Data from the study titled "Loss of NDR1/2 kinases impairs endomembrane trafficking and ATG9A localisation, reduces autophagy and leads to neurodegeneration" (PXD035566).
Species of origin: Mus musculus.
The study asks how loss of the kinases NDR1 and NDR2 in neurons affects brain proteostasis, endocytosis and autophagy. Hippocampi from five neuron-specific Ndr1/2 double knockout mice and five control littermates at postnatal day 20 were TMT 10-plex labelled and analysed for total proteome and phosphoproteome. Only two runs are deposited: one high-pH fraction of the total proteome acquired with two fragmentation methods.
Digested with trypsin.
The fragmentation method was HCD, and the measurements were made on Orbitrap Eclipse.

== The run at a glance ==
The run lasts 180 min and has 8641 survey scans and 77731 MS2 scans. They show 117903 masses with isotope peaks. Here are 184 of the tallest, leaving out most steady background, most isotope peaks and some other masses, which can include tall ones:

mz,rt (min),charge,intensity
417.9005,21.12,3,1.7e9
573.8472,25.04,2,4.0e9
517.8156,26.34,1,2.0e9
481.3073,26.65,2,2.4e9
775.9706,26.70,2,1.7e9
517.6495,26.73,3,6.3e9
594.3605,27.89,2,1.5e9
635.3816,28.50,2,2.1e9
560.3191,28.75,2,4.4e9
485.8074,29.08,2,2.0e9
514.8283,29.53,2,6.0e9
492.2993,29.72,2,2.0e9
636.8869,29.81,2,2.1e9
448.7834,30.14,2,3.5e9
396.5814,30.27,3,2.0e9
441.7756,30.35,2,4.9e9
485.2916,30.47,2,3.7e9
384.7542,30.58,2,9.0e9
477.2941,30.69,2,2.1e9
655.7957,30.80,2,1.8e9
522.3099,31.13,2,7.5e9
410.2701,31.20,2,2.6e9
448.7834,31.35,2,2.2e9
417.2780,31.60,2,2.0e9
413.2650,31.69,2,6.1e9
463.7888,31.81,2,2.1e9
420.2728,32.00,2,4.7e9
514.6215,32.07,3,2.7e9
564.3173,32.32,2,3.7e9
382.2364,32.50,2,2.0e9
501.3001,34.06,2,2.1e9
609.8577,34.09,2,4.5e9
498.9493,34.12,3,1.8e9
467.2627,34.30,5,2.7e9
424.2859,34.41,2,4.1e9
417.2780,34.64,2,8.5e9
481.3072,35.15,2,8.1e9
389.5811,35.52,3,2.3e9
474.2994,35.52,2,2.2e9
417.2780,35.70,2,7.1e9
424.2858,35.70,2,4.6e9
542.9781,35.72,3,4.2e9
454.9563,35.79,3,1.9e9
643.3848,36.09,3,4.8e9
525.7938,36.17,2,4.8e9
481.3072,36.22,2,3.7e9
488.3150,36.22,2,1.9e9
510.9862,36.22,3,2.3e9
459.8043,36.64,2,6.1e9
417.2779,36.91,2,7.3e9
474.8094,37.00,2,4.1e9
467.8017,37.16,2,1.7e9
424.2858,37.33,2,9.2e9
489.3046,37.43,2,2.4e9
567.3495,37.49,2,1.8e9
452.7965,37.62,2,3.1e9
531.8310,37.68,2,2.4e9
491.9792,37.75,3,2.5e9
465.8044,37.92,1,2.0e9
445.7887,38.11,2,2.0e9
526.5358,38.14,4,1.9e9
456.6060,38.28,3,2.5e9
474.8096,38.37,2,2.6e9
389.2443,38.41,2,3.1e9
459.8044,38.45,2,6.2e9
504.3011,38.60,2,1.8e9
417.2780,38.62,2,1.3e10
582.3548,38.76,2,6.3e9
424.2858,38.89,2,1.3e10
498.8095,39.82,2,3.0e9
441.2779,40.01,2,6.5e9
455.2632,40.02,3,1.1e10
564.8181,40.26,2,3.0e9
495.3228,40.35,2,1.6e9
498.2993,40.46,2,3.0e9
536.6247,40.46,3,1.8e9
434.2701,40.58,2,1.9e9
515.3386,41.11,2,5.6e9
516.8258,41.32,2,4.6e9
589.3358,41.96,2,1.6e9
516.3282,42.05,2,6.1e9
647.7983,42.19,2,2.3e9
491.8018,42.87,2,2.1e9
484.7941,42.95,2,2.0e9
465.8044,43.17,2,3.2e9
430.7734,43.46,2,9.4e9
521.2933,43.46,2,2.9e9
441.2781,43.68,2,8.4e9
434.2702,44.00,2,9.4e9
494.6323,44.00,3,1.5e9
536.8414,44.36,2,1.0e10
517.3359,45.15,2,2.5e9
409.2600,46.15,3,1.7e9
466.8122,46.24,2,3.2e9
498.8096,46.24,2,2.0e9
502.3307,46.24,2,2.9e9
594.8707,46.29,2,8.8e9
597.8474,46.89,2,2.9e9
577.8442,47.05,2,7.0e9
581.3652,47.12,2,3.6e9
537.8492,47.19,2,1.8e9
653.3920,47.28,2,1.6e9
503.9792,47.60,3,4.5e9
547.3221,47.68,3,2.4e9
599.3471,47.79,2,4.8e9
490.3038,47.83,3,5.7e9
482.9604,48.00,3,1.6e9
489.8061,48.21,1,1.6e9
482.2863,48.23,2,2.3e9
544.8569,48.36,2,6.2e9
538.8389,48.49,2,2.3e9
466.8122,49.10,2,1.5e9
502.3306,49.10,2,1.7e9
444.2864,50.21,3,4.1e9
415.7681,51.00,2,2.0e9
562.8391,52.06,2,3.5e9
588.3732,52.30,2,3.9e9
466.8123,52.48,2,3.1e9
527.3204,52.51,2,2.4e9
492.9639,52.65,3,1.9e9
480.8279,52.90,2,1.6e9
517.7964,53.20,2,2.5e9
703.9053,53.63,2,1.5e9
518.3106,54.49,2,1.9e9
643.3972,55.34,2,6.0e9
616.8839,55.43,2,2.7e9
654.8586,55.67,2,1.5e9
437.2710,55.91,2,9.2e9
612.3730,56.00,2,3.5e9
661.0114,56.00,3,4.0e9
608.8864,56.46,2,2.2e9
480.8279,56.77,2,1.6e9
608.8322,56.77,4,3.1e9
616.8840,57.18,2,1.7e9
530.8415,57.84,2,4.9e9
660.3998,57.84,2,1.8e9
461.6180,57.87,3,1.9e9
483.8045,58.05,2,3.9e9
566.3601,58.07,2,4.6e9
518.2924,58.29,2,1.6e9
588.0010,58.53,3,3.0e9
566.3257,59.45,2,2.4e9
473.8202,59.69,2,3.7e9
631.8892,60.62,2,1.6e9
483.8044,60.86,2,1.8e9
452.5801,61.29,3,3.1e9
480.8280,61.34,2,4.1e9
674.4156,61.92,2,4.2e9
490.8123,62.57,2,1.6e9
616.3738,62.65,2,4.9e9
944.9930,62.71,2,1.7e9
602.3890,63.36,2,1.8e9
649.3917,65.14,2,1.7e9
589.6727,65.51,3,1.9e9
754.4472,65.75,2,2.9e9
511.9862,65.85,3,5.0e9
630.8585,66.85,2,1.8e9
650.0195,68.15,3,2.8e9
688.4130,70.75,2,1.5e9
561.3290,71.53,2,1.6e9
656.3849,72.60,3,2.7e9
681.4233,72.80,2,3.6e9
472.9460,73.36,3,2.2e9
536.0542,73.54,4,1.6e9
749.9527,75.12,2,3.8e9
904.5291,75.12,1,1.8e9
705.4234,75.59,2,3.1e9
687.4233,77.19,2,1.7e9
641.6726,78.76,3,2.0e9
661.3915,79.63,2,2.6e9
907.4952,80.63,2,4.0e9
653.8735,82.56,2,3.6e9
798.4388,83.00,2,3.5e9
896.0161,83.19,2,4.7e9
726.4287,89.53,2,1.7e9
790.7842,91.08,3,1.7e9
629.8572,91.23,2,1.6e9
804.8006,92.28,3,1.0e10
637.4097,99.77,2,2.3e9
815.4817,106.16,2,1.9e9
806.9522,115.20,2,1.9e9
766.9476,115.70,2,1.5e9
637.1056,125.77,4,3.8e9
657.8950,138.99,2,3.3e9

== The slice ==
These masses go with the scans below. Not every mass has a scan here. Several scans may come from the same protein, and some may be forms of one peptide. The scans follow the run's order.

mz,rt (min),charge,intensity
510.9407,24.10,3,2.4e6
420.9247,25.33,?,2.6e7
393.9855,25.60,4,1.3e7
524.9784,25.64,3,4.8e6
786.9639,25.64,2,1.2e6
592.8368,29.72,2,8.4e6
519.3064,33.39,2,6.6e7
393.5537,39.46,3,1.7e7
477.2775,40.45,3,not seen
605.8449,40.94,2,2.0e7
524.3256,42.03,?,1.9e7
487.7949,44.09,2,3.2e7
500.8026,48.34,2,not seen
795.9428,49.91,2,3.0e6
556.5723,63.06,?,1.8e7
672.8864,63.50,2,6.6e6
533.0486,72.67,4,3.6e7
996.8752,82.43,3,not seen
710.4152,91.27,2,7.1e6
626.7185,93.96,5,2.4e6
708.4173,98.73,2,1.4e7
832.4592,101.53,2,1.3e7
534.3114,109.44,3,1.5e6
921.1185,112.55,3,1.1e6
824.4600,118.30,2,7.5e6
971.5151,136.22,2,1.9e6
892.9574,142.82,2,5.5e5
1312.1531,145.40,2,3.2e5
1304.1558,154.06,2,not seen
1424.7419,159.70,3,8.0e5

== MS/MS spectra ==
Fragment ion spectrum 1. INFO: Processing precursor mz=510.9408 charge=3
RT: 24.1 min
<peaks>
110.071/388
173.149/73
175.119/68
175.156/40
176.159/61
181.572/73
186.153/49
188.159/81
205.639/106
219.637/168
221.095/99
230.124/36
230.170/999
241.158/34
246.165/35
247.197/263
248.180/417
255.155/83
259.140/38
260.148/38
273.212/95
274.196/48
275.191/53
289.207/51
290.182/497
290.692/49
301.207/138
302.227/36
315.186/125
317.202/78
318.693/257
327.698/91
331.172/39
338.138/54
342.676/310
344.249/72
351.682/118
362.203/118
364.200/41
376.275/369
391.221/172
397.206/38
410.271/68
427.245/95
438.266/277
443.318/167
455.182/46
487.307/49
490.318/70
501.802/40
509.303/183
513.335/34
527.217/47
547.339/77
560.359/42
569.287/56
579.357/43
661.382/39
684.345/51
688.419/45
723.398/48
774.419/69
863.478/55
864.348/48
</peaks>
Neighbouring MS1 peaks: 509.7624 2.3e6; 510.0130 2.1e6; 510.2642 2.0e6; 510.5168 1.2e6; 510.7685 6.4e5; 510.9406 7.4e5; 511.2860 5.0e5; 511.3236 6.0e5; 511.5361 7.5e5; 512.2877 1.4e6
Peaks accounted for: 376.28 -> y1, 490.32 -> y2, 547.34 -> y3, 661.38 -> y4, 301.21 -> b1, 438.27 -> b2, 219.64 -> b2 2+, 509.30 -> b3, 255.16 -> b3 2+, 723.40 -> b5, 362.20 -> b5 2+, 273.21 -> a1, 410.27 -> a2, 110.07 -> immonium H, 230.17 -> whole tag
Candidates:
- [+229.1629]-AHAVDM[+15.9949]NGNK[+229.1629] (99%)
Source protein: Cadherin-4 (Cdh4, P39038)

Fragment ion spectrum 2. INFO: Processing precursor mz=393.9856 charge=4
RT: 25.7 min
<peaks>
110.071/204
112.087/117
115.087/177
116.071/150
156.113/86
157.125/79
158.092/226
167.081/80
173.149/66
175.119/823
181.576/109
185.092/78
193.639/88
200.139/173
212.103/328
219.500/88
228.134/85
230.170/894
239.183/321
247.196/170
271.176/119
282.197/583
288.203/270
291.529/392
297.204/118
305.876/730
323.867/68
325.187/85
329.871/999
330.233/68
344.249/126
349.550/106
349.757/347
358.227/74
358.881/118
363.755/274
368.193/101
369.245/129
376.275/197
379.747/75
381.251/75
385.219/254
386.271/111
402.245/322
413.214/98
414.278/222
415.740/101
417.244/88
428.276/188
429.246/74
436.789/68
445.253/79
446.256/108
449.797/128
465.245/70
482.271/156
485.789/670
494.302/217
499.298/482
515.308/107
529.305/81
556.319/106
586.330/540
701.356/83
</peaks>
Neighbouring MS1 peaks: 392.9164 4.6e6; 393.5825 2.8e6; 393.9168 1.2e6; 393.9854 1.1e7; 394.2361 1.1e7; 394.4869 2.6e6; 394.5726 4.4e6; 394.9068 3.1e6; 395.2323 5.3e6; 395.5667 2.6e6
Peaks accounted for: 175.12 -> y1, 288.20 -> y2, 402.25 -> y3, 499.30 -> y4, 586.33 -> y5, 701.36 -> y6, 386.27 -> b1, 193.64 -> b1 2+, 436.79 -> b3 2+, 291.53 -> b3 3+, 494.30 -> b4 2+, 329.87 -> b4 3+, 358.88 -> b5 3+, 429.25 -> b7 3+, 158.09 -> y1-NH3, 271.18 -> y2-NH3, 385.22 -> y3-NH3, 482.27 -> y4-NH3, 363.76 -> b2-NH3 2+, 428.28 -> b3-NH3 2+, 485.79 -> b4-NH3 2+, 529.31 -> b5-NH3 2+, 167.08 -> int(SP-H2O), 185.09 -> int(SP), 200.14 -> int(NL-CO), 212.10 -> int(PN), 228.13 -> int(NL), 325.19 -> int(PNL), 112.09 -> immonium R-NH3, 230.17 -> whole tag
Candidates:
- [+229.1629]-RK[+229.1629]EDSPNLR (99%)
Source protein: Glutathione S-transferase omega-1 (Gsto1, O09131)

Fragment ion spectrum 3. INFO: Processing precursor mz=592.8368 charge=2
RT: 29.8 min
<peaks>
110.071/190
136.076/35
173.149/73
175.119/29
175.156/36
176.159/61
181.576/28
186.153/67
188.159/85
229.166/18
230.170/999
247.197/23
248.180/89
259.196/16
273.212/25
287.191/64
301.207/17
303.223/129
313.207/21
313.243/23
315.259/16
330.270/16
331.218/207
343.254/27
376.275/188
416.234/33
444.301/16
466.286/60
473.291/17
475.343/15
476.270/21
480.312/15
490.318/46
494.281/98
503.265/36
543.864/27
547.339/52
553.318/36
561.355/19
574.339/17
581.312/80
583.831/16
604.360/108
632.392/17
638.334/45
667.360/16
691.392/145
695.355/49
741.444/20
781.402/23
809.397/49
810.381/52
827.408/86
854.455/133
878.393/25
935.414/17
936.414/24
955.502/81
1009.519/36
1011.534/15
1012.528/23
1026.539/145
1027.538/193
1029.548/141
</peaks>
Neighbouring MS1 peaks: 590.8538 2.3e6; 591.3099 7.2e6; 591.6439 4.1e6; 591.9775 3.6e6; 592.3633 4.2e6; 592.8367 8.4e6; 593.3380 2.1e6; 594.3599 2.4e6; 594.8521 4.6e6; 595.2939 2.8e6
Peaks accounted for: 376.28 -> y1, 490.32 -> y2, 547.34 -> y3, 604.36 -> y4, 691.39 -> y5, 854.46 -> y6, 331.22 -> b1, 494.28 -> b2, 581.31 -> b3, 638.33 -> b4, 695.36 -> b5, 809.40 -> b6, 473.29 -> y2-NH3, 476.27 -> b2-H2O, 303.22 -> a1, 466.29 -> a2, 553.32 -> a3, 667.36 -> a5, 781.40 -> a6, 583.83 -> precursor-H2O 2+, 136.08 -> immonium Y, 230.17 -> whole tag
Candidates:
- [+229.1629]-TYSGGNK[+229.1629] (99%)
Source protein: ATP-binding cassette sub-family A member 2 (Abca2, P41234) (or a close relative)

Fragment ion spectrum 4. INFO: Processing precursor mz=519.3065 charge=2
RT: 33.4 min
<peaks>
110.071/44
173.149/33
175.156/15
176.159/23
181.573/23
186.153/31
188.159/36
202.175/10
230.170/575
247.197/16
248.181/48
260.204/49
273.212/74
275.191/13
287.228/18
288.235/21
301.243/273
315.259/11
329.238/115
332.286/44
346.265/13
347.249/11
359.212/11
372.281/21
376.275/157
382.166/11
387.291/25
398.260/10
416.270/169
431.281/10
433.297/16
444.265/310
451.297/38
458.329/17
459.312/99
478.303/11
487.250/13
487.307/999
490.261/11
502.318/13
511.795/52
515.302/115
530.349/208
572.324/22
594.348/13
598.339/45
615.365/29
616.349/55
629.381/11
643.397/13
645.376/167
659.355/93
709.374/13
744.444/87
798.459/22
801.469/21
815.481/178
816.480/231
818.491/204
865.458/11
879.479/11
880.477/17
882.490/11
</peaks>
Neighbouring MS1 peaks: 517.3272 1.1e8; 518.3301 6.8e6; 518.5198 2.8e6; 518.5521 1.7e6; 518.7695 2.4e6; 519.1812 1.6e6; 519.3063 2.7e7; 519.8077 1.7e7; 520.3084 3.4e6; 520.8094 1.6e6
Peaks accounted for: no ion series assigned
Candidates: none found

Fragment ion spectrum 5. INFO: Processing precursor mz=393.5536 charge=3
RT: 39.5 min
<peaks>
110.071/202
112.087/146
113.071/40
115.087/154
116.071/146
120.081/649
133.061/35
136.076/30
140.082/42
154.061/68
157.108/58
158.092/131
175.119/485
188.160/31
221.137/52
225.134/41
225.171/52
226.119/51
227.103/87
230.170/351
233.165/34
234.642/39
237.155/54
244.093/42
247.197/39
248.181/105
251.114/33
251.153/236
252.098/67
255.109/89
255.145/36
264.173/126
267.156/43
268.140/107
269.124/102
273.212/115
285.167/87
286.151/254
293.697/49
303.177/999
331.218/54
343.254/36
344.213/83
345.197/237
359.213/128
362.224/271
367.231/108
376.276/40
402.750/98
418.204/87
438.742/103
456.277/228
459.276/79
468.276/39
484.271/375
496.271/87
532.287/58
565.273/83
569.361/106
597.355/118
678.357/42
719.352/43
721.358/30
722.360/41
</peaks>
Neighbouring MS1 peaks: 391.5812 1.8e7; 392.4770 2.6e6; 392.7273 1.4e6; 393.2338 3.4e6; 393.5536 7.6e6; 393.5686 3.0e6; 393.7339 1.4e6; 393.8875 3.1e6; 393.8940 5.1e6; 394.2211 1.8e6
Peaks accounted for: 175.12 -> y1, 303.18 -> y2, 418.20 -> y3, 565.27 -> y4, 678.36 -> y5, 345.20 -> b1, 251.15 -> b2 2+, 438.74 -> b5 2+, 157.11 -> y1-H2O, 158.09 -> y1-NH3, 285.17 -> y2-H2O, 286.15 -> y2-NH3, 484.27 -> b2-NH3, 597.36 -> b3-NH3, 244.09 -> int(DQ), 532.29 -> int(RLFD), 112.09 -> immonium R-NH3, 120.08 -> immonium F, 230.17 -> whole tag
Candidates:
- [+229.1629]-DRLFDQR (99%)
Source protein: Peptidyl-prolyl cis-trans isomerase FKBP4 (Fkbp4, P30416)

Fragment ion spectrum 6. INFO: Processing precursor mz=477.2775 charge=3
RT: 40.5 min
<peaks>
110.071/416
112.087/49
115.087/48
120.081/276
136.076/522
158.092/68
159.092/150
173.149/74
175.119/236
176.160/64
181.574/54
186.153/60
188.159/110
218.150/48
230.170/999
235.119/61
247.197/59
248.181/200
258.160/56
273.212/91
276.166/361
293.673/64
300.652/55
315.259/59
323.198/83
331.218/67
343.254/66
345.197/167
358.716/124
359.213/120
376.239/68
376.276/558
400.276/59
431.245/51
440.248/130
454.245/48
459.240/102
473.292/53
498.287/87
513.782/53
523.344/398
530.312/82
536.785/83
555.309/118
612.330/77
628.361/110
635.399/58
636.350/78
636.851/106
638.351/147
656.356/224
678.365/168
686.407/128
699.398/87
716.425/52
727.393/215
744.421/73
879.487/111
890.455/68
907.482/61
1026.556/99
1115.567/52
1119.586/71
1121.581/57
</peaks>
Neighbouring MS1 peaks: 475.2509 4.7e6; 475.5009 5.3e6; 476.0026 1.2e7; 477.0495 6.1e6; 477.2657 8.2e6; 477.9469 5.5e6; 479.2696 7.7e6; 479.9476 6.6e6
Peaks accounted for: 376.28 -> y1, 523.34 -> y2, 686.41 -> y3, 359.21 -> b1, 258.16 -> b2 2+, 744.42 -> b5, 907.48 -> b6, 454.25 -> b6 2+, 498.29 -> b2-NH3, 555.31 -> b3-NH3, 656.36 -> b4-NH3, 727.39 -> b5-NH3, 890.46 -> b6-NH3, 331.22 -> a1, 716.43 -> a5, 879.49 -> a6, 112.09 -> immonium R-NH3, 120.08 -> immonium F, 136.08 -> immonium Y, 230.17 -> whole tag
Candidates:
- [+229.1629]-ERGTAYFK[+229.1629] (99%)
Source protein: Peptidyl-prolyl cis-trans isomerase FKBP4 (Fkbp4, P30416)

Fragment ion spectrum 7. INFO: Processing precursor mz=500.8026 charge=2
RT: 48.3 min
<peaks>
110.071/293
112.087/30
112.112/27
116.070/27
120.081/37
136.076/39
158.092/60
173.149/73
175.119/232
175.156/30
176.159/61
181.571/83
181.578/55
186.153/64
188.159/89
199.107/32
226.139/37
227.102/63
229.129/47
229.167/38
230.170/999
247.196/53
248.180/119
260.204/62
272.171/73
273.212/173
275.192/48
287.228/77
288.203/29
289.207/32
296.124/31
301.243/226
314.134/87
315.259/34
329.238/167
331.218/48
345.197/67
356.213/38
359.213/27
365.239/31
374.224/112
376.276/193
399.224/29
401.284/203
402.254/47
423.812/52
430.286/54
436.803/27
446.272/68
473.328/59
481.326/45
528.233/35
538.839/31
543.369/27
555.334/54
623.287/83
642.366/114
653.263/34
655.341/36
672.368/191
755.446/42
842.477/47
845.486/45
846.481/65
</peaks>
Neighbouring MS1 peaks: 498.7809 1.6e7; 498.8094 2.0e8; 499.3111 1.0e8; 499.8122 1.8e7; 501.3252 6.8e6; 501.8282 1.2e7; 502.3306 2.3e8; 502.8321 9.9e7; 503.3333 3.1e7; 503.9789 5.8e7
Peaks accounted for: 175.12 -> y1, 446.27 -> y4, 672.37 -> y6, 329.24 -> b1, 555.33 -> b3, 642.37 -> b4, 755.45 -> b5, 158.09 -> y1-NH3, 229.13 -> y2-NH3, 655.34 -> y6-NH3, 301.24 -> a1, 296.12 -> int(PES-H2O), 314.13 -> int(PES), 112.09 -> immonium R-NH3, 230.17 -> whole tag
Candidates:
- [+229.1629]-VPESLAR (55%)
- another sequence or form (45%)
Source protein: Leucine rich adaptor protein 1-like (Lurap1l, Q8K2P1), if the peptide is right

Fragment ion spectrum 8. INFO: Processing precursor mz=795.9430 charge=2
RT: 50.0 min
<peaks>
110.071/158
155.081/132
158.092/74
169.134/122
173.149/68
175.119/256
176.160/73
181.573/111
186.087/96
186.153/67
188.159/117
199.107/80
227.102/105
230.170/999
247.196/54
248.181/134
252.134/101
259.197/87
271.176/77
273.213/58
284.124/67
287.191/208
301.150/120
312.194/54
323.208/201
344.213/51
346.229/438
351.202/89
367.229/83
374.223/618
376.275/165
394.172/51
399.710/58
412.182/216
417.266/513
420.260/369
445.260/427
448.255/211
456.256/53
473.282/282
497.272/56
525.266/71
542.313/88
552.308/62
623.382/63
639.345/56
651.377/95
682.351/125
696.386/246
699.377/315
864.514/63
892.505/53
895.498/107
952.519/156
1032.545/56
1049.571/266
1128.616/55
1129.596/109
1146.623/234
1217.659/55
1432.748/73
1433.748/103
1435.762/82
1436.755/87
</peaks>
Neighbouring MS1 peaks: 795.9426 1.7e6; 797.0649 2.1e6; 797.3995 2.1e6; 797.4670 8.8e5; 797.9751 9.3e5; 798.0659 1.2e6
Peaks accounted for: 175.12 -> y1, 473.28 -> y4, 699.38 -> y6, 895.50 -> y8, 448.26 -> y8 2+, 952.52 -> y9, 1049.57 -> y10, 1146.62 -> y11, 1217.66 -> y12, 287.19 -> b1, 374.22 -> b2, 445.26 -> b3, 542.31 -> b4, 696.39 -> b6, 892.51 -> b8, 158.09 -> y1-NH3, 271.18 -> y2-NH3, 456.26 -> y4-NH3, 682.35 -> y6-NH3, 1032.55 -> y10-NH3, 1128.62 -> y11-H2O, 1129.60 -> y11-NH3, 259.20 -> a1, 346.23 -> a2, 417.27 -> a3, 864.51 -> a8, 155.08 -> int(PG), 186.09 -> int(GQ), 199.11 -> int(PE-CO), 227.10 -> int(PE), 252.13 -> int(PPG), 284.12 -> int(PEG), 351.20 -> int(PGPV), 412.18 -> int(PEGQ), 525.27 -> int(PEGQI), 230.17 -> whole tag
Candidates:
- [+229.1629]-GSAPPGPVPEGQIR (99%)
Source protein: Glutathione S-transferase omega-1 (Gsto1, O09131)

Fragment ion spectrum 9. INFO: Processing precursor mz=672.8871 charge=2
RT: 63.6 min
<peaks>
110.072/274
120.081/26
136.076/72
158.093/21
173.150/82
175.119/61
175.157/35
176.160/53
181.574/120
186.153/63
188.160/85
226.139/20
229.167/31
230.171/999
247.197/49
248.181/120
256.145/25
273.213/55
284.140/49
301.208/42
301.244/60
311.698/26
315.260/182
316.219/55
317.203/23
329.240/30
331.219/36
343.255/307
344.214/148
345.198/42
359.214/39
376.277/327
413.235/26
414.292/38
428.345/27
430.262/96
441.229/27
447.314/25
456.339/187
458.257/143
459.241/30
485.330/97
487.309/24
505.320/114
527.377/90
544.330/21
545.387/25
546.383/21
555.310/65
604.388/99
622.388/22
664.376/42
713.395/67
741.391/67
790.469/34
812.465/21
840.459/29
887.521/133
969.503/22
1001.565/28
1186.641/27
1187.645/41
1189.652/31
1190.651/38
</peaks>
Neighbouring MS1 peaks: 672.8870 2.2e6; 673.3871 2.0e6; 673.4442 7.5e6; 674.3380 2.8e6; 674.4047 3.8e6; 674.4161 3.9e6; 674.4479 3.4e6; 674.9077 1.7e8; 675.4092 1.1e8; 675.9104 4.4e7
Peaks accounted for: 376.28 -> y1, 505.32 -> y2, 604.39 -> y3, 790.47 -> y4, 887.52 -> y5, 1001.57 -> y6, 344.21 -> b1, 458.26 -> b2, 555.31 -> b3, 741.39 -> b4, 840.46 -> b5, 969.50 -> b6, 487.31 -> y2-H2O, 441.23 -> b2-NH3, 316.22 -> a1, 430.26 -> a2, 713.40 -> a4, 812.47 -> a5, 664.38 -> precursor-NH3 2+, 230.17 -> whole tag
Candidates:
- [+229.1629]-NNPWVEK[+229.1629] (99%)
Source protein: Guanine nucleotide-binding protein G(I)/G(S)/G(O) subunit gamma-13 (Gng13, Q9JMF3)

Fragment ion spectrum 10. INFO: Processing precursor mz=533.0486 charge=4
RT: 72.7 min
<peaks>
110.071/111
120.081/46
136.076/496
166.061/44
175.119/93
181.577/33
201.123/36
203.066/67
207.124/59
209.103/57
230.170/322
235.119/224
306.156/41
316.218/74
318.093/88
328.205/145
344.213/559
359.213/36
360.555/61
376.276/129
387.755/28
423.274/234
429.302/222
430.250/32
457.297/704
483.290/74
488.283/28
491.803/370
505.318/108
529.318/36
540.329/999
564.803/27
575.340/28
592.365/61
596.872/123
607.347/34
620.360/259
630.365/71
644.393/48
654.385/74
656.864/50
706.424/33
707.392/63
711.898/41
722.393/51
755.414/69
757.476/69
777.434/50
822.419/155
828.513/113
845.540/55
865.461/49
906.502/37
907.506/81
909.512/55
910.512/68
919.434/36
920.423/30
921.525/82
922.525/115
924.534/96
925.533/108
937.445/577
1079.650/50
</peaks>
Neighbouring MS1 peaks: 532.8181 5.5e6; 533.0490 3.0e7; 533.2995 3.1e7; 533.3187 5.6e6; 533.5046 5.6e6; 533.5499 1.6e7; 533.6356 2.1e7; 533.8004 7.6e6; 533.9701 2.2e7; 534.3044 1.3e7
Peaks accounted for: 376.28 -> y1, 505.32 -> y2, 387.76 -> y4 2+, 845.54 -> y5, 423.27 -> y5 2+, 491.80 -> y6 2+, 328.21 -> y6 3+, 1079.65 -> y7, 540.33 -> y7 2+, 360.56 -> y7 3+, 596.87 -> y8 2+, 654.39 -> y9 2+, 711.90 -> y10 2+, 755.41 -> y11 2+, 344.21 -> b1, 457.30 -> b2, 620.36 -> b3, 707.39 -> b4, 822.42 -> b5, 937.45 -> b6, 644.39 -> y3-NH3, 757.48 -> y4-NH3, 828.51 -> y5-NH3, 483.29 -> y6-NH3 2+, 919.43 -> b6-H2O, 920.42 -> b6-NH3, 316.22 -> a1, 429.30 -> a2, 592.37 -> a3, 203.07 -> int(SD), 207.12 -> int(PH-CO), 209.10 -> int(HA), 235.12 -> int(PH), 306.16 -> int(PHA), 318.09 -> int(SDD), 575.34 -> int(PHALR), 110.07 -> immonium H, 136.08 -> immonium Y, 230.17 -> whole tag
Candidates:
- [+229.1629]-NLYSDDIPHALREK[+229.1629] (99%)
Source protein: Eukaryotic translation initiation factor 3 subunit E (Eif3e, P60229)
Apparently also in the isolation window: [+229.1629]-EAVTFLR/2 at m/z 532.82, with 175.12 -> y1, 430.25 -> b2, 529.32 -> b3, 630.37 -> b4, 706.42 -> y6, 777.43 -> b5

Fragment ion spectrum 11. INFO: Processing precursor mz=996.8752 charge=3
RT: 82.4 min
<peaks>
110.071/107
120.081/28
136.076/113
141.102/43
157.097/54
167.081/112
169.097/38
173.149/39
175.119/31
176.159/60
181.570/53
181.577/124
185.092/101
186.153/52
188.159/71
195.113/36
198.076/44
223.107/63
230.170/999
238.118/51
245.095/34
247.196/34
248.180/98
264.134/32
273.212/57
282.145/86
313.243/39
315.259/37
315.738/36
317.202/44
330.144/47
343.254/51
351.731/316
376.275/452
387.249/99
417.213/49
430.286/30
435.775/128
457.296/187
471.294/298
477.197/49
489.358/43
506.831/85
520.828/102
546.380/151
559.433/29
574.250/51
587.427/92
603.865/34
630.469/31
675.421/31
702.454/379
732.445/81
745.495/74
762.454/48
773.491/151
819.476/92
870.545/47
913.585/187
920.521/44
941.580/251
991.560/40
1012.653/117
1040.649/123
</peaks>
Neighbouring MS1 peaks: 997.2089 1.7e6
Peaks accounted for: 376.28 -> y1, 489.36 -> y2, 546.38 -> y3, 675.42 -> y4, 732.45 -> y5, 819.48 -> y6, 920.52 -> y7, 991.56 -> y8, 587.43 -> b1, 702.45 -> b2, 351.73 -> b2 2+, 773.49 -> b3, 387.25 -> b3 2+, 870.55 -> b4, 435.78 -> b4 2+, 941.58 -> b5, 471.29 -> b5 2+, 1040.65 -> b6, 520.83 -> b6 2+, 603.87 -> b8-H2O 2+, 559.43 -> a1, 745.50 -> a3, 913.59 -> a5, 1012.65 -> a6, 141.10 -> int(AP-CO), 157.10 -> int(PS-CO), 167.08 -> int(PS-H2O), 169.10 -> int(AP), 185.09 -> int(PS), 195.11 -> int(PP), 264.13 -> int(PPS-H2O), 282.15 -> int(PPS), 477.20 -> int(PSYE), 574.25 -> int(PPSYE), 136.08 -> immonium Y, 230.17 -> whole tag
Candidates:
- [+229.1629]-K[+229.1629]DAPAVPSAPPSYEEATSGEGLK[+229.1629] (99%)
Source protein: Protein lifeguard 2 (Faim2, Q8K097)

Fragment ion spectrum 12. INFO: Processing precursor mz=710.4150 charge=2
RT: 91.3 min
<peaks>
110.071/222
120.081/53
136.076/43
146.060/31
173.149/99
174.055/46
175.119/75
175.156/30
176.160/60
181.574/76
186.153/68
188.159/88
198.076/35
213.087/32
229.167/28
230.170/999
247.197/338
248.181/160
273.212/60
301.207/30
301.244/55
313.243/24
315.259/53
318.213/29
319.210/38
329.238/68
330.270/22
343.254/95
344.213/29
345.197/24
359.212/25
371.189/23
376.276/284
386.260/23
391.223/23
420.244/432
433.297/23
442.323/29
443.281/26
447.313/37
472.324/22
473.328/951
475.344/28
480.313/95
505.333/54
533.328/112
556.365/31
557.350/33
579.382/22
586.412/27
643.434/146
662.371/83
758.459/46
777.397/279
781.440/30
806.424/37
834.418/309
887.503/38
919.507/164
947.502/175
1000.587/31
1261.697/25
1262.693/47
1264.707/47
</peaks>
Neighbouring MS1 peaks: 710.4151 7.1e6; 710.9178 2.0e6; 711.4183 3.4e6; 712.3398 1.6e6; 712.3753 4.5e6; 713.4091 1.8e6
Peaks accounted for: 376.28 -> y1, 473.33 -> y2, 586.41 -> y3, 643.43 -> y4, 758.46 -> y5, 887.50 -> y6, 1000.59 -> y7, 420.24 -> b1, 533.33 -> b2, 662.37 -> b3, 777.40 -> b4, 834.42 -> b5, 947.50 -> b6, 505.33 -> a2, 806.42 -> a5, 919.51 -> a6, 230.17 -> whole tag
Candidates:
- [+229.1629]-W[+3.9949]IEDGIPK[+229.1629] (90%)
Source protein: Guanine nucleotide-binding protein G(I)/G(S)/G(O) subunit gamma-13 (Gng13, Q9JMF3)

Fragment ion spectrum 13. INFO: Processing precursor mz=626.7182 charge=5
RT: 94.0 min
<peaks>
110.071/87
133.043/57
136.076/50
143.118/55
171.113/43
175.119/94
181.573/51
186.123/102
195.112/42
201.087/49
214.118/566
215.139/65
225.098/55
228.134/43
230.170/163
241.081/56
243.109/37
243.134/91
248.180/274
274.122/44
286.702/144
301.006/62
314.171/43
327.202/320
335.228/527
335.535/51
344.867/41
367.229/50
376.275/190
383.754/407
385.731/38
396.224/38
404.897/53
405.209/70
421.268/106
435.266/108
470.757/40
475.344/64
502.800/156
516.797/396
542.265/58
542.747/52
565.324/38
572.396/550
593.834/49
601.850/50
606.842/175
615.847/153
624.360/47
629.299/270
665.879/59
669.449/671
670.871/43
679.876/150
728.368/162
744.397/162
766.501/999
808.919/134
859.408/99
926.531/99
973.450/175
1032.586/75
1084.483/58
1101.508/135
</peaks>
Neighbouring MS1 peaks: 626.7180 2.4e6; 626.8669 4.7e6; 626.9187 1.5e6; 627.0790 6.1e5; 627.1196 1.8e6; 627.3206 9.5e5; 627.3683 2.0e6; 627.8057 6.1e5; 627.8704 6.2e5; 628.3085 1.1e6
Peaks accounted for: no ion series assigned
Candidates: no confident match

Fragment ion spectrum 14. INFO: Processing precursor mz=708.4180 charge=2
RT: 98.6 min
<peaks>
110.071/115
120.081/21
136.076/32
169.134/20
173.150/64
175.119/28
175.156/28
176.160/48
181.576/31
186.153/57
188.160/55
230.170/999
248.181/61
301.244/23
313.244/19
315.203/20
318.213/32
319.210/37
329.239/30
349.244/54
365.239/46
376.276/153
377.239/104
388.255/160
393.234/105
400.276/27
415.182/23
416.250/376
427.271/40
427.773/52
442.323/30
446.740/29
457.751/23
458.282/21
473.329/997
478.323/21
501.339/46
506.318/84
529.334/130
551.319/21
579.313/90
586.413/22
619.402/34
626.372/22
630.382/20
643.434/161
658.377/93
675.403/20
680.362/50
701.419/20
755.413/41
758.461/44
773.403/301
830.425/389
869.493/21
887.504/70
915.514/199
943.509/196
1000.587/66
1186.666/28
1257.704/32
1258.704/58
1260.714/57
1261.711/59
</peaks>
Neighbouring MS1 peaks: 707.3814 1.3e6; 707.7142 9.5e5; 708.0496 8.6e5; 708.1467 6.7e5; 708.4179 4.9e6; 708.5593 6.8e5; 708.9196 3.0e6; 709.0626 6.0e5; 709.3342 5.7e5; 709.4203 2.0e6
Relative to scan 12, the neutral mass is about 3.99 Da lighter. Recurring here: scan 12's y1, y2, y3, y4, y5, y6 and y7. Moved by the same mass: scan 12's b1 to 416.25, b2 to 529.33, b3 to 658.38, b4 to 773.40, b5 to 830.43.
Peaks accounted for: 376.28 -> y1, 473.33 -> y2, 586.41 -> y3, 643.43 -> y4, 758.46 -> y5, 887.50 -> y6, 1000.59 -> y7, 416.25 -> b1, 529.33 -> b2, 658.38 -> b3, 773.40 -> b4, 830.43 -> b5, 943.51 -> b6, 869.49 -> y6-H2O, 388.26 -> a1, 501.34 -> a2, 630.38 -> a3, 915.51 -> a6, 415.18 -> int(IEDG), 230.17 -> whole tag
Candidates:
- [+229.1629]-WIEDGIPK[+229.1629] (99%)
Source protein: Guanine nucleotide-binding protein G(I)/G(S)/G(O) subunit gamma-13 (Gng13, Q9JMF3)

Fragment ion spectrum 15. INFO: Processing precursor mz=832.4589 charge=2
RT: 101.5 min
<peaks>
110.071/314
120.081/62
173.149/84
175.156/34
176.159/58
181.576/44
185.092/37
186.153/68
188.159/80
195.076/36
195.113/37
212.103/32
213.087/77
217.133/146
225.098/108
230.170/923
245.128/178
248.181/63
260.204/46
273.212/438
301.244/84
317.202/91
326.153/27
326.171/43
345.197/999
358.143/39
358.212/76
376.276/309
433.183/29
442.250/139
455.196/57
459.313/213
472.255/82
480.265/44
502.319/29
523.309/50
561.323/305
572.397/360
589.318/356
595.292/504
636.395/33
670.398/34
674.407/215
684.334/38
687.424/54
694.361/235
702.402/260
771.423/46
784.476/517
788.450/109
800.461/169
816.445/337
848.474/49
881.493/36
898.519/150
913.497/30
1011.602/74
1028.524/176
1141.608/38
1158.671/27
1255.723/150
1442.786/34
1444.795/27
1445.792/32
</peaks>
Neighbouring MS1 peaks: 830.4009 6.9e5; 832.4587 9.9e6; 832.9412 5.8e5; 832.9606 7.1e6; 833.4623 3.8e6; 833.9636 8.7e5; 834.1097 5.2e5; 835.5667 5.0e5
Peaks accounted for: 376.28 -> y1, 523.31 -> y2, 636.40 -> y3, 848.47 -> y5, 345.20 -> b1, 442.25 -> b2, 589.32 -> b3, 702.40 -> b4, 816.45 -> b5, 913.50 -> b6, 1028.52 -> b7, 1141.61 -> b8, 459.31 -> y2-CH4SO, 572.40 -> y3-CH4SO, 687.42 -> y4-CH4SO, 784.48 -> y5-CH4SO, 898.52 -> y6-CH4SO, 1011.60 -> y7-CH4SO, 1158.67 -> y8-CH4SO, 1255.72 -> y9-CH4SO, 317.20 -> a1, 561.32 -> a3, 674.41 -> a4, 788.45 -> a5, 800.46 -> precursor-CH4SO 2+, 326.17 -> int(PDL), 358.21 -> int(PFL), 472.26 -> int(PFLN), 684.33 -> int(PFLNPD), 120.08 -> immonium F, 230.17 -> whole tag
Candidates:
- [+229.1629]-DPFLNPDLM[+15.9949]K[+229.1629] (99%)
Source protein: Guanine nucleotide-binding protein G(I)/G(S)/G(O) subunit gamma-13 (Gng13, Q9JMF3)

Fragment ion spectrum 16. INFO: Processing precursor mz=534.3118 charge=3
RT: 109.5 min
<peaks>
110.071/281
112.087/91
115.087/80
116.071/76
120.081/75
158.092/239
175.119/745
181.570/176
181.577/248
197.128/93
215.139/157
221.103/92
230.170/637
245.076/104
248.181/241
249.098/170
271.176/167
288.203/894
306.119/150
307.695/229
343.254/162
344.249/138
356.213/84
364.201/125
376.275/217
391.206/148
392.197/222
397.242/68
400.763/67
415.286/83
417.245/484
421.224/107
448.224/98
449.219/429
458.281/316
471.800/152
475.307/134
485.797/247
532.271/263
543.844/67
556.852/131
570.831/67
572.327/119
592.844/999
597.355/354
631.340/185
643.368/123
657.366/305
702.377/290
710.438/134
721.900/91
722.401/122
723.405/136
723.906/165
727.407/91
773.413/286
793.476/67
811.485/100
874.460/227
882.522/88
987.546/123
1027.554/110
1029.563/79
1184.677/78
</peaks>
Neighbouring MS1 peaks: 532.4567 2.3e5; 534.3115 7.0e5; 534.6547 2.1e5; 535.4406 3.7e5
Peaks accounted for: 175.12 -> y1, 288.20 -> y2, 417.25 -> y3, 532.27 -> y4, 631.34 -> y5, 702.38 -> y6, 773.41 -> y7, 874.46 -> y8, 987.55 -> y9, 572.33 -> y10 2+, 343.25 -> b1, 458.28 -> b2, 307.70 -> b3 2+, 485.80 -> b7 2+, 1184.68 -> b9, 592.84 -> b9 2+, 657.37 -> b10 2+, 158.09 -> y1-NH3, 271.18 -> y2-NH3, 597.36 -> b3-NH3, 710.44 -> b4-NH3, 811.49 -> b5-NH3, 882.52 -> b6-NH3, 197.13 -> int(LT-H2O), 215.14 -> int(LT), 245.08 -> int(DE), 112.09 -> immonium R-NH3, 230.17 -> whole tag
Candidates:
- [+229.1629]-LDRLTAAVDELR (99%)
Source protein: Peroxisomal trans-2-enoyl-CoA reductase (Pecr, Q99MZ7)

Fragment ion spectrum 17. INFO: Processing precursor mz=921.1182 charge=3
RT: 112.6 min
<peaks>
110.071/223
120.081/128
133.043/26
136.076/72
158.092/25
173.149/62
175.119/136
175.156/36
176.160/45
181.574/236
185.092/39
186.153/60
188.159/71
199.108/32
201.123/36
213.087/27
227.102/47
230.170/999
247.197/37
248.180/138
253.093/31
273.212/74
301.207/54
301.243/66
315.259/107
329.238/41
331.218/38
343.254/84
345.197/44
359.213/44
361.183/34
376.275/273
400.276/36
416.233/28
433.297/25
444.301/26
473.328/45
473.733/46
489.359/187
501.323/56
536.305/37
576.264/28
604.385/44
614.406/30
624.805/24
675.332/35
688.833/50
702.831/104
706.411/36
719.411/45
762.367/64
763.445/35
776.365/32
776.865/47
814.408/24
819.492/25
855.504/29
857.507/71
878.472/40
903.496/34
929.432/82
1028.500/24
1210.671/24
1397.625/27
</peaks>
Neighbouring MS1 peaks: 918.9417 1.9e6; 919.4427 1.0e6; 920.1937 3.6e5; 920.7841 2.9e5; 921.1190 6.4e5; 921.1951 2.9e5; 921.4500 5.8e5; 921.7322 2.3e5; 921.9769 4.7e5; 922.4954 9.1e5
Peaks accounted for: 489.36 -> y2, 604.39 -> y3, 719.41 -> y4, 416.23 -> b2, 576.26 -> b3, 675.33 -> b4, 473.73 -> b6 2+, 702.83 -> b10 2+, 776.37 -> b11 2+, 903.50 -> y6-CH4SO, 814.41 -> b5-NH3, 929.43 -> b6-NH3, 1028.50 -> b7-NH3, 120.08 -> immonium F, 133.04 -> immonium C(cam), 230.17 -> whole tag, 776.87 -> b11 2+ iso1
Candidates:
- [+229.1629]-GEC[+57.0215]VRDVC[+57.0215]AQFLEM[+15.9949]TDDK[+229.1629]L as its M+1 isotope (99%)
Source protein: WD repeat domain phosphoinositide-interacting protein 3 (Wdr45b, Q9CR39)

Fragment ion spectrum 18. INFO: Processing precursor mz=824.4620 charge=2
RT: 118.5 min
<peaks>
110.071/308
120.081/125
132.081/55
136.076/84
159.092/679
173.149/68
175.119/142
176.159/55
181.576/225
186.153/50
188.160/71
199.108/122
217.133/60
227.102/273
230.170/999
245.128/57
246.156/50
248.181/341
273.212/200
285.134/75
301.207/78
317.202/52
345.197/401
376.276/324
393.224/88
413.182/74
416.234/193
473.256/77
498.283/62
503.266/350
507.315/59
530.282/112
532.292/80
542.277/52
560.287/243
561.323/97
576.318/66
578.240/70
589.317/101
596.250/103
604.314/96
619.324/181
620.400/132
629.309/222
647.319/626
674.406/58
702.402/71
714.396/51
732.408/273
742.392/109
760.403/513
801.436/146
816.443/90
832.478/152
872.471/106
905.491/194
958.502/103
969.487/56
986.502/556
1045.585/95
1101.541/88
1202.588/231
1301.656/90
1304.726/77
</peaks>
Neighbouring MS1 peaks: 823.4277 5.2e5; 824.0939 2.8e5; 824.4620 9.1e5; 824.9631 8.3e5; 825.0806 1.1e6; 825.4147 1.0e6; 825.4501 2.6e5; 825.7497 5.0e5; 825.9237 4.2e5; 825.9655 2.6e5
Against scan 15, this peptide measures about 15.99 Da lighter. Shared peaks include that scan's b1, b3, b4, b5 and y1. Shifted by that mass: scan 15's y2 to 507.32, y3 to 620.40, y5 to 832.48.
Peaks accounted for: 376.28 -> y1, 507.32 -> y2, 620.40 -> y3, 832.48 -> y5, 345.20 -> b1, 589.32 -> b3, 702.40 -> b4, 816.44 -> b5, 317.20 -> a1, 561.32 -> a3, 674.41 -> a4, 120.08 -> immonium F, 230.17 -> whole tag
Candidates:
- [+229.1629]-DPFLNPDLMK[+229.1629] (90%)
Source protein: Guanine nucleotide-binding protein G(I)/G(S)/G(O) subunit gamma-13 (Gng13, Q9JMF3)
Apparently also in the isolation window: [+229.1629]-ADGSSLPEWVTDNAGTLHFAR/3 at m/z 825.08, with 175.12 -> y1, 246.16 -> y2, 393.22 -> y3, 416.23 -> b2, 473.26 -> b3, 530.28 -> y4, 560.29 -> b4, 647.32 -> b5, 760.40 -> b6, 801.44 -> y7, 872.47 -> y8, 986.50 -> b8, 1101.54 -> y10, 1202.59 -> y11, 1301.66 -> y12

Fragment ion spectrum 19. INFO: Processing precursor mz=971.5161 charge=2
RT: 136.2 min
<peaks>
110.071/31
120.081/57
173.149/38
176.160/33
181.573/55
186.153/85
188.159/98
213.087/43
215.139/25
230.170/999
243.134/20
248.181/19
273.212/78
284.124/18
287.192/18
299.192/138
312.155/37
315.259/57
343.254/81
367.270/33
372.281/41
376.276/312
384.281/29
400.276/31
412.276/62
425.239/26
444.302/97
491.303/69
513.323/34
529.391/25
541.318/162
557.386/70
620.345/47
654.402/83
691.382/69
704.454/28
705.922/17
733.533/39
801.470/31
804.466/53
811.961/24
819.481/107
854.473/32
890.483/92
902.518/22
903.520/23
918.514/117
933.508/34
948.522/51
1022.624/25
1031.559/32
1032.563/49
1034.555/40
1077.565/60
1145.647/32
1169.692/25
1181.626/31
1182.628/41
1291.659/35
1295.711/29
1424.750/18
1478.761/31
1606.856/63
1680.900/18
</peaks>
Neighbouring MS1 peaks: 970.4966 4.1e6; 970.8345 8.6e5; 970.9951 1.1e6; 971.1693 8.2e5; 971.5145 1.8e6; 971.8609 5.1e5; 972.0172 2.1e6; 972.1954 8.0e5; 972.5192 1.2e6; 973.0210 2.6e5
Peaks accounted for: no ion series assigned
Candidates: none found

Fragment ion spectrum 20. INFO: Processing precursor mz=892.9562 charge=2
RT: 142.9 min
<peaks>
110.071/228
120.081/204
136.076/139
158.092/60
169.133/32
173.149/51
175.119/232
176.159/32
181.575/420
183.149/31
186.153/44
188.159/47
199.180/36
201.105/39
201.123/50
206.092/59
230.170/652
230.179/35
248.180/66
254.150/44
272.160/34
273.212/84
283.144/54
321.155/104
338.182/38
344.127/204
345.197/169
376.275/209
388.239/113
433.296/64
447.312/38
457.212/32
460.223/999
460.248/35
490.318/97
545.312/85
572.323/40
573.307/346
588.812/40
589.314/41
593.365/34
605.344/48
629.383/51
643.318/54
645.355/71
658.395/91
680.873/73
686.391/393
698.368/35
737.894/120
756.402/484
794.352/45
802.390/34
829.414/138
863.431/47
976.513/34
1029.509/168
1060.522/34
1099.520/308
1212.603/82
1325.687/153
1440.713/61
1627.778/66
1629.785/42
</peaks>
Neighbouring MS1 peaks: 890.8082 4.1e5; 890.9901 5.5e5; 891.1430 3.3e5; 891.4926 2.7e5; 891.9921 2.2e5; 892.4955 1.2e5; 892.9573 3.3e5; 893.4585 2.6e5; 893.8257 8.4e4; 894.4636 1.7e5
Peaks accounted for: 175.12 -> y1, 338.18 -> y2, 643.32 -> y5, 756.40 -> y6, 1099.52 -> y9, 1212.60 -> y10, 1325.69 -> y11, 1440.71 -> y12, 345.20 -> b1, 460.22 -> b2, 573.31 -> b3, 686.39 -> b4, 1029.51 -> b7, 158.09 -> y1-NH3, 321.16 -> y2-NH3, 545.31 -> a3, 658.40 -> a4, 254.15 -> int(LGT-H2O), 272.16 -> int(LGT), 344.13 -> int(PMD), 457.21 -> int(LPMD), 120.08 -> immonium F, 136.08 -> immonium Y, 230.17 -> whole tag
Candidates:
- [+229.1629]-DDILPMDLGTFYR (99%)
Source protein: Autophagy-related protein 13 (Atg13, Q91YI1)

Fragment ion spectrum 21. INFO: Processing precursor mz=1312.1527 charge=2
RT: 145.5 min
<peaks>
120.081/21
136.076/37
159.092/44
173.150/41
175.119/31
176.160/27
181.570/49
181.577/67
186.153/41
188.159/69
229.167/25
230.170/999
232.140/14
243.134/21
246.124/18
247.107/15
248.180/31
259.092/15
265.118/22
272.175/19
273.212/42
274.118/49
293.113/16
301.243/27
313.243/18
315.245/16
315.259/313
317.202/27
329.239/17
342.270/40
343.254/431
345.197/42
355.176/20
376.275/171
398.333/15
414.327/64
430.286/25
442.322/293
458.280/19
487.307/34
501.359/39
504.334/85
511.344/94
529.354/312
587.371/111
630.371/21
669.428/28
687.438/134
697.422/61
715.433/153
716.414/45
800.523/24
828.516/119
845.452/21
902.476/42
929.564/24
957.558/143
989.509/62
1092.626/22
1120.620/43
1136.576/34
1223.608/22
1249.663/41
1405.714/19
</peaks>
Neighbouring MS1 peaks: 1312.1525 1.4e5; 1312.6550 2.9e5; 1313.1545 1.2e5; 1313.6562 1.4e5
Peaks accounted for: 376.28 -> y1, 504.33 -> y2, 343.25 -> b1, 442.32 -> b2, 529.35 -> b3, 715.43 -> b4, 828.52 -> b5, 957.56 -> b6, 1120.62 -> b7, 1249.66 -> b8, 487.31 -> y2-NH3, 587.37 -> y3-CH4SO, 716.41 -> y4-CH4SO, 845.45 -> y5-CH4SO, 902.48 -> y6-CH4SO, 989.51 -> y7-CH4SO, 1136.58 -> y8-CH4SO, 1223.61 -> y9-CH4SO, 511.34 -> b3-H2O, 697.42 -> b4-H2O, 1405.71 -> b10-H2O, 315.26 -> a1, 414.33 -> a2, 501.36 -> a3, 687.44 -> a4, 800.52 -> a5, 929.56 -> a6, 1092.63 -> a7, 243.13 -> int(LE), 246.12 -> int(SW-CO), 259.09 -> int(EE), 265.12 -> int(EY-CO), 274.12 -> int(SW), 293.11 -> int(EY), 120.08 -> immonium F, 136.08 -> immonium Y, 159.09 -> immonium W, 230.17 -> whole tag
Candidates:
- [+229.1629]-IVSWLEYESSFSGEEM[+15.9949]QK[+229.1629] (99%)
Source protein: Peptidyl-prolyl cis-trans isomerase FKBP4 (Fkbp4, P30416)

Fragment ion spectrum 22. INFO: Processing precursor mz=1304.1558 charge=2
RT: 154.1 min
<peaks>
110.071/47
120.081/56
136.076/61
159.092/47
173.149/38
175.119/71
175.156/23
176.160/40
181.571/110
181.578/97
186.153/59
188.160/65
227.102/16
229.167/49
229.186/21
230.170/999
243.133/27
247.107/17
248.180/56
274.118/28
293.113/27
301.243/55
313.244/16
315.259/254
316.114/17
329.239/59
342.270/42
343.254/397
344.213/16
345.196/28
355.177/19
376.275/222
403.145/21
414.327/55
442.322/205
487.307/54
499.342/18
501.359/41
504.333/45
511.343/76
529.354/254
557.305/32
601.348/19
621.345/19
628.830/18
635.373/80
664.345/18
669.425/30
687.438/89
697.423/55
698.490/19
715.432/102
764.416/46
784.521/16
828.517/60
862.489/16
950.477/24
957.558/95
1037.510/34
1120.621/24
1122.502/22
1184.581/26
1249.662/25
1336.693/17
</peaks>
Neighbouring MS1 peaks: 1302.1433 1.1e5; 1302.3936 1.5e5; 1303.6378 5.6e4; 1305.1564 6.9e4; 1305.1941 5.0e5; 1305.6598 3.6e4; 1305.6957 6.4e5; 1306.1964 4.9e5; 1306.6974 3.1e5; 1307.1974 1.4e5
Compared with scan 21, the neutral mass is about 15.99 Da lighter. The peaks in common include scan 21's b3, b4, b5, b6, b7, b8, y1 and y2.
Peaks accounted for: 376.28 -> y1, 504.33 -> y2, 635.37 -> y3, 764.42 -> y4, 950.48 -> y6, 1037.51 -> y7, 1184.58 -> y8, 343.25 -> b1, 442.32 -> b2, 529.35 -> b3, 715.43 -> b4, 828.52 -> b5, 957.56 -> b6, 1120.62 -> b7, 1249.66 -> b8, 1336.69 -> b9, 487.31 -> y2-NH3, 511.34 -> b3-H2O, 697.42 -> b4-H2O, 315.26 -> a1, 414.33 -> a2, 501.36 -> a3, 687.44 -> a4, 243.13 -> int(LE), 274.12 -> int(SW), 293.11 -> int(EY), 316.11 -> int(GEE), 403.15 -> int(SGEE), 120.08 -> immonium F, 136.08 -> immonium Y, 159.09 -> immonium W, 230.17 -> whole tag
Candidates:
- [+229.1629]-IVSWLEYESSFSGEEMQK[+229.1629] (99%)
Source protein: Peptidyl-prolyl cis-trans isomerase FKBP4 (Fkbp4, P30416)

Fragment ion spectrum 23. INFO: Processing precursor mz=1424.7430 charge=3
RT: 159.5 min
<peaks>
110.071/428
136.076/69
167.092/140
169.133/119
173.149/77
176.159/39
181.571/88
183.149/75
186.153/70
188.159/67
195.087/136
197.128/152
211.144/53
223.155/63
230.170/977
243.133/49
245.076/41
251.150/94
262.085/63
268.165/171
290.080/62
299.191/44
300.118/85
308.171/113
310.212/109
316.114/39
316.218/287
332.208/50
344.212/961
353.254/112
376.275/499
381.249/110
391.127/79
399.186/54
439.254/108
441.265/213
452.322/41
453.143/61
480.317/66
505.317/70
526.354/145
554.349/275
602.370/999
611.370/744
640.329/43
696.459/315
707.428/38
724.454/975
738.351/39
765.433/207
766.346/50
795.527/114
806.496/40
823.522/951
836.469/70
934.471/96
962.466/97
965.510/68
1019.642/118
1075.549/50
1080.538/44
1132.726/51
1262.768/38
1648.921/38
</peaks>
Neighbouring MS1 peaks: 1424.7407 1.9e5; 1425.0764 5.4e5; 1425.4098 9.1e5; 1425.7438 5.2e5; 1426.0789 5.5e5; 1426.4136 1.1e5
Peaks accounted for: 376.28 -> y1, 505.32 -> y2, 602.37 -> y3, 765.43 -> y4, 836.47 -> y5, 965.51 -> y6, 1080.54 -> y7, 344.21 -> b1, 441.27 -> b2, 554.35 -> b3, 611.37 -> b4, 724.45 -> b5, 823.52 -> b6, 1019.64 -> b8, 1132.73 -> b9, 707.43 -> b5-NH3, 806.50 -> b6-NH3, 316.22 -> a1, 526.35 -> a3, 696.46 -> a5, 795.53 -> a6, 167.09 -> int(GH-CO), 169.13 -> int(VP-CO), 183.15 -> int(PL-CO), 195.09 -> int(GH), 197.13 -> int(VP), 211.14 -> int(PL), 223.16 -> int(HL-CO), 243.13 -> int(LE), 245.08 -> int(DE), 251.15 -> int(HL), 262.09 -> int(TC[+57.0215]), 268.17 -> int(PLG), 290.08 -> int(C[+57.0215]E), 308.17 -> int(GHL), 310.21 -> int(LVP), 316.11 -> int(DEA), 381.25 -> int(PLGL), 391.13 -> int(TC[+57.0215]E), 439.25 -> int(PVLE), 453.14 -> int(C[+57.0215]EY), 480.32 -> int(PLGLV), 640.33 -> int(PVLENS), 110.07 -> immonium H, 136.08 -> immonium Y, 230.17 -> whole tag
Candidates:
- [+229.1629]-NPLGLVPVLENSQGHLVTESVITC[+57.0215]EYLDEAYPEK[+229.1629] (90%)
Source protein: Glutathione S-transferase omega-1 (Gsto1, O09131)

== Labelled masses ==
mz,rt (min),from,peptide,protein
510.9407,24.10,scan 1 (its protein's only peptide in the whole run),[+229.1629]-AHAVDM[+15.9949]NGNK[+229.1629],Cdh4 (rests on one peptide)
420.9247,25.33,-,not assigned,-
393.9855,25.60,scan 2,[+229.1629]-RK[+229.1629]EDSPNLR,Gsto1
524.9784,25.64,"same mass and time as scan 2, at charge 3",[+229.1629]-RK[+229.1629]EDSPNLR,Gsto1
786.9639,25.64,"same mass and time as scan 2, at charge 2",[+229.1629]-RK[+229.1629]EDSPNLR,Gsto1
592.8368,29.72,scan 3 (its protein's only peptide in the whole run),[+229.1629]-TYSGGNK[+229.1629],Abca2 (or a close relative) (rests on one peptide)
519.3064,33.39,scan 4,not assigned,-
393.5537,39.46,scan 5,[+229.1629]-DRLFDQR,Fkbp4
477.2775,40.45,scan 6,[+229.1629]-ERGTAYFK[+229.1629],Fkbp4
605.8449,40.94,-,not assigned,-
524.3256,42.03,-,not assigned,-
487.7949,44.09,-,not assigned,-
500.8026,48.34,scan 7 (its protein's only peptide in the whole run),[+229.1629]-VPESLAR (uncertain),"Lurap1l, if the peptide is right (rests on one peptide)"
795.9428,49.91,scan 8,[+229.1629]-GSAPPGPVPEGQIR,Gsto1
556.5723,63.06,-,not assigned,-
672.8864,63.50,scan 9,[+229.1629]-NNPWVEK[+229.1629],Gng13
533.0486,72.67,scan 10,[+229.1629]-NLYSDDIPHALREK[+229.1629],Eif3e
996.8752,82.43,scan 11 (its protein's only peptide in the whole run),[+229.1629]-K[+229.1629]DAPAVPSAPPSYEEATSGEGLK[+229.1629],Faim2 (rests on one peptide)
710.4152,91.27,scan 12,[+229.1629]-W[+3.9949]IEDGIPK[+229.1629],Gng13
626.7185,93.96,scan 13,not assigned,-
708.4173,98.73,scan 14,[+229.1629]-WIEDGIPK[+229.1629],Gng13
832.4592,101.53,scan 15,[+229.1629]-DPFLNPDLM[+15.9949]K[+229.1629],Gng13
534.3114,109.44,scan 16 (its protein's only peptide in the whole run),[+229.1629]-LDRLTAAVDELR,Pecr (rests on one peptide)
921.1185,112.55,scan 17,[+229.1629]-GEC[+57.0215]VRDVC[+57.0215]AQFLEM[+15.9949]TDDK[+229.1629]L as its M+1 isotope,Wdr45b
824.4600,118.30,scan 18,[+229.1629]-DPFLNPDLMK[+229.1629],Gng13
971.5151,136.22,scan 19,not assigned,-
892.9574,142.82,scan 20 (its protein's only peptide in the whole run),[+229.1629]-DDILPMDLGTFYR,Atg13 (rests on one peptide)
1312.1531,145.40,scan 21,[+229.1629]-IVSWLEYESSFSGEEM[+15.9949]QK[+229.1629],Fkbp4
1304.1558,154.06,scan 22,[+229.1629]-IVSWLEYESSFSGEEMQK[+229.1629],Fkbp4
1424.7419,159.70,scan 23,[+229.1629]-NPLGLVPVLENSQGHLVTESVITC[+57.0215]EYLDEAYPEK[+229.1629],Gsto1

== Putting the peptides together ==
- Scans 2, 8 and 23: 3 peptides of Glutathione S-transferase omega-1 (Gsto1, O09131). These scans cover residues 12-25, 67-100 and 135-143 of its 240 residues.
- Scans 5, 6, 21 and 22: 3 peptides of Peptidyl-prolyl cis-trans isomerase FKBP4 (Fkbp4, P30416). These scans cover residues 180-186, 275-282 and 296-313 of its 458 residues.
- Scans 9, 12, 14, 15 and 18: 3 peptides of Guanine nucleotide-binding protein G(I)/G(S)/G(O) subunit gamma-13 (Gng13, Q9JMF3). These scans cover residues 37-61 of its 67 residues.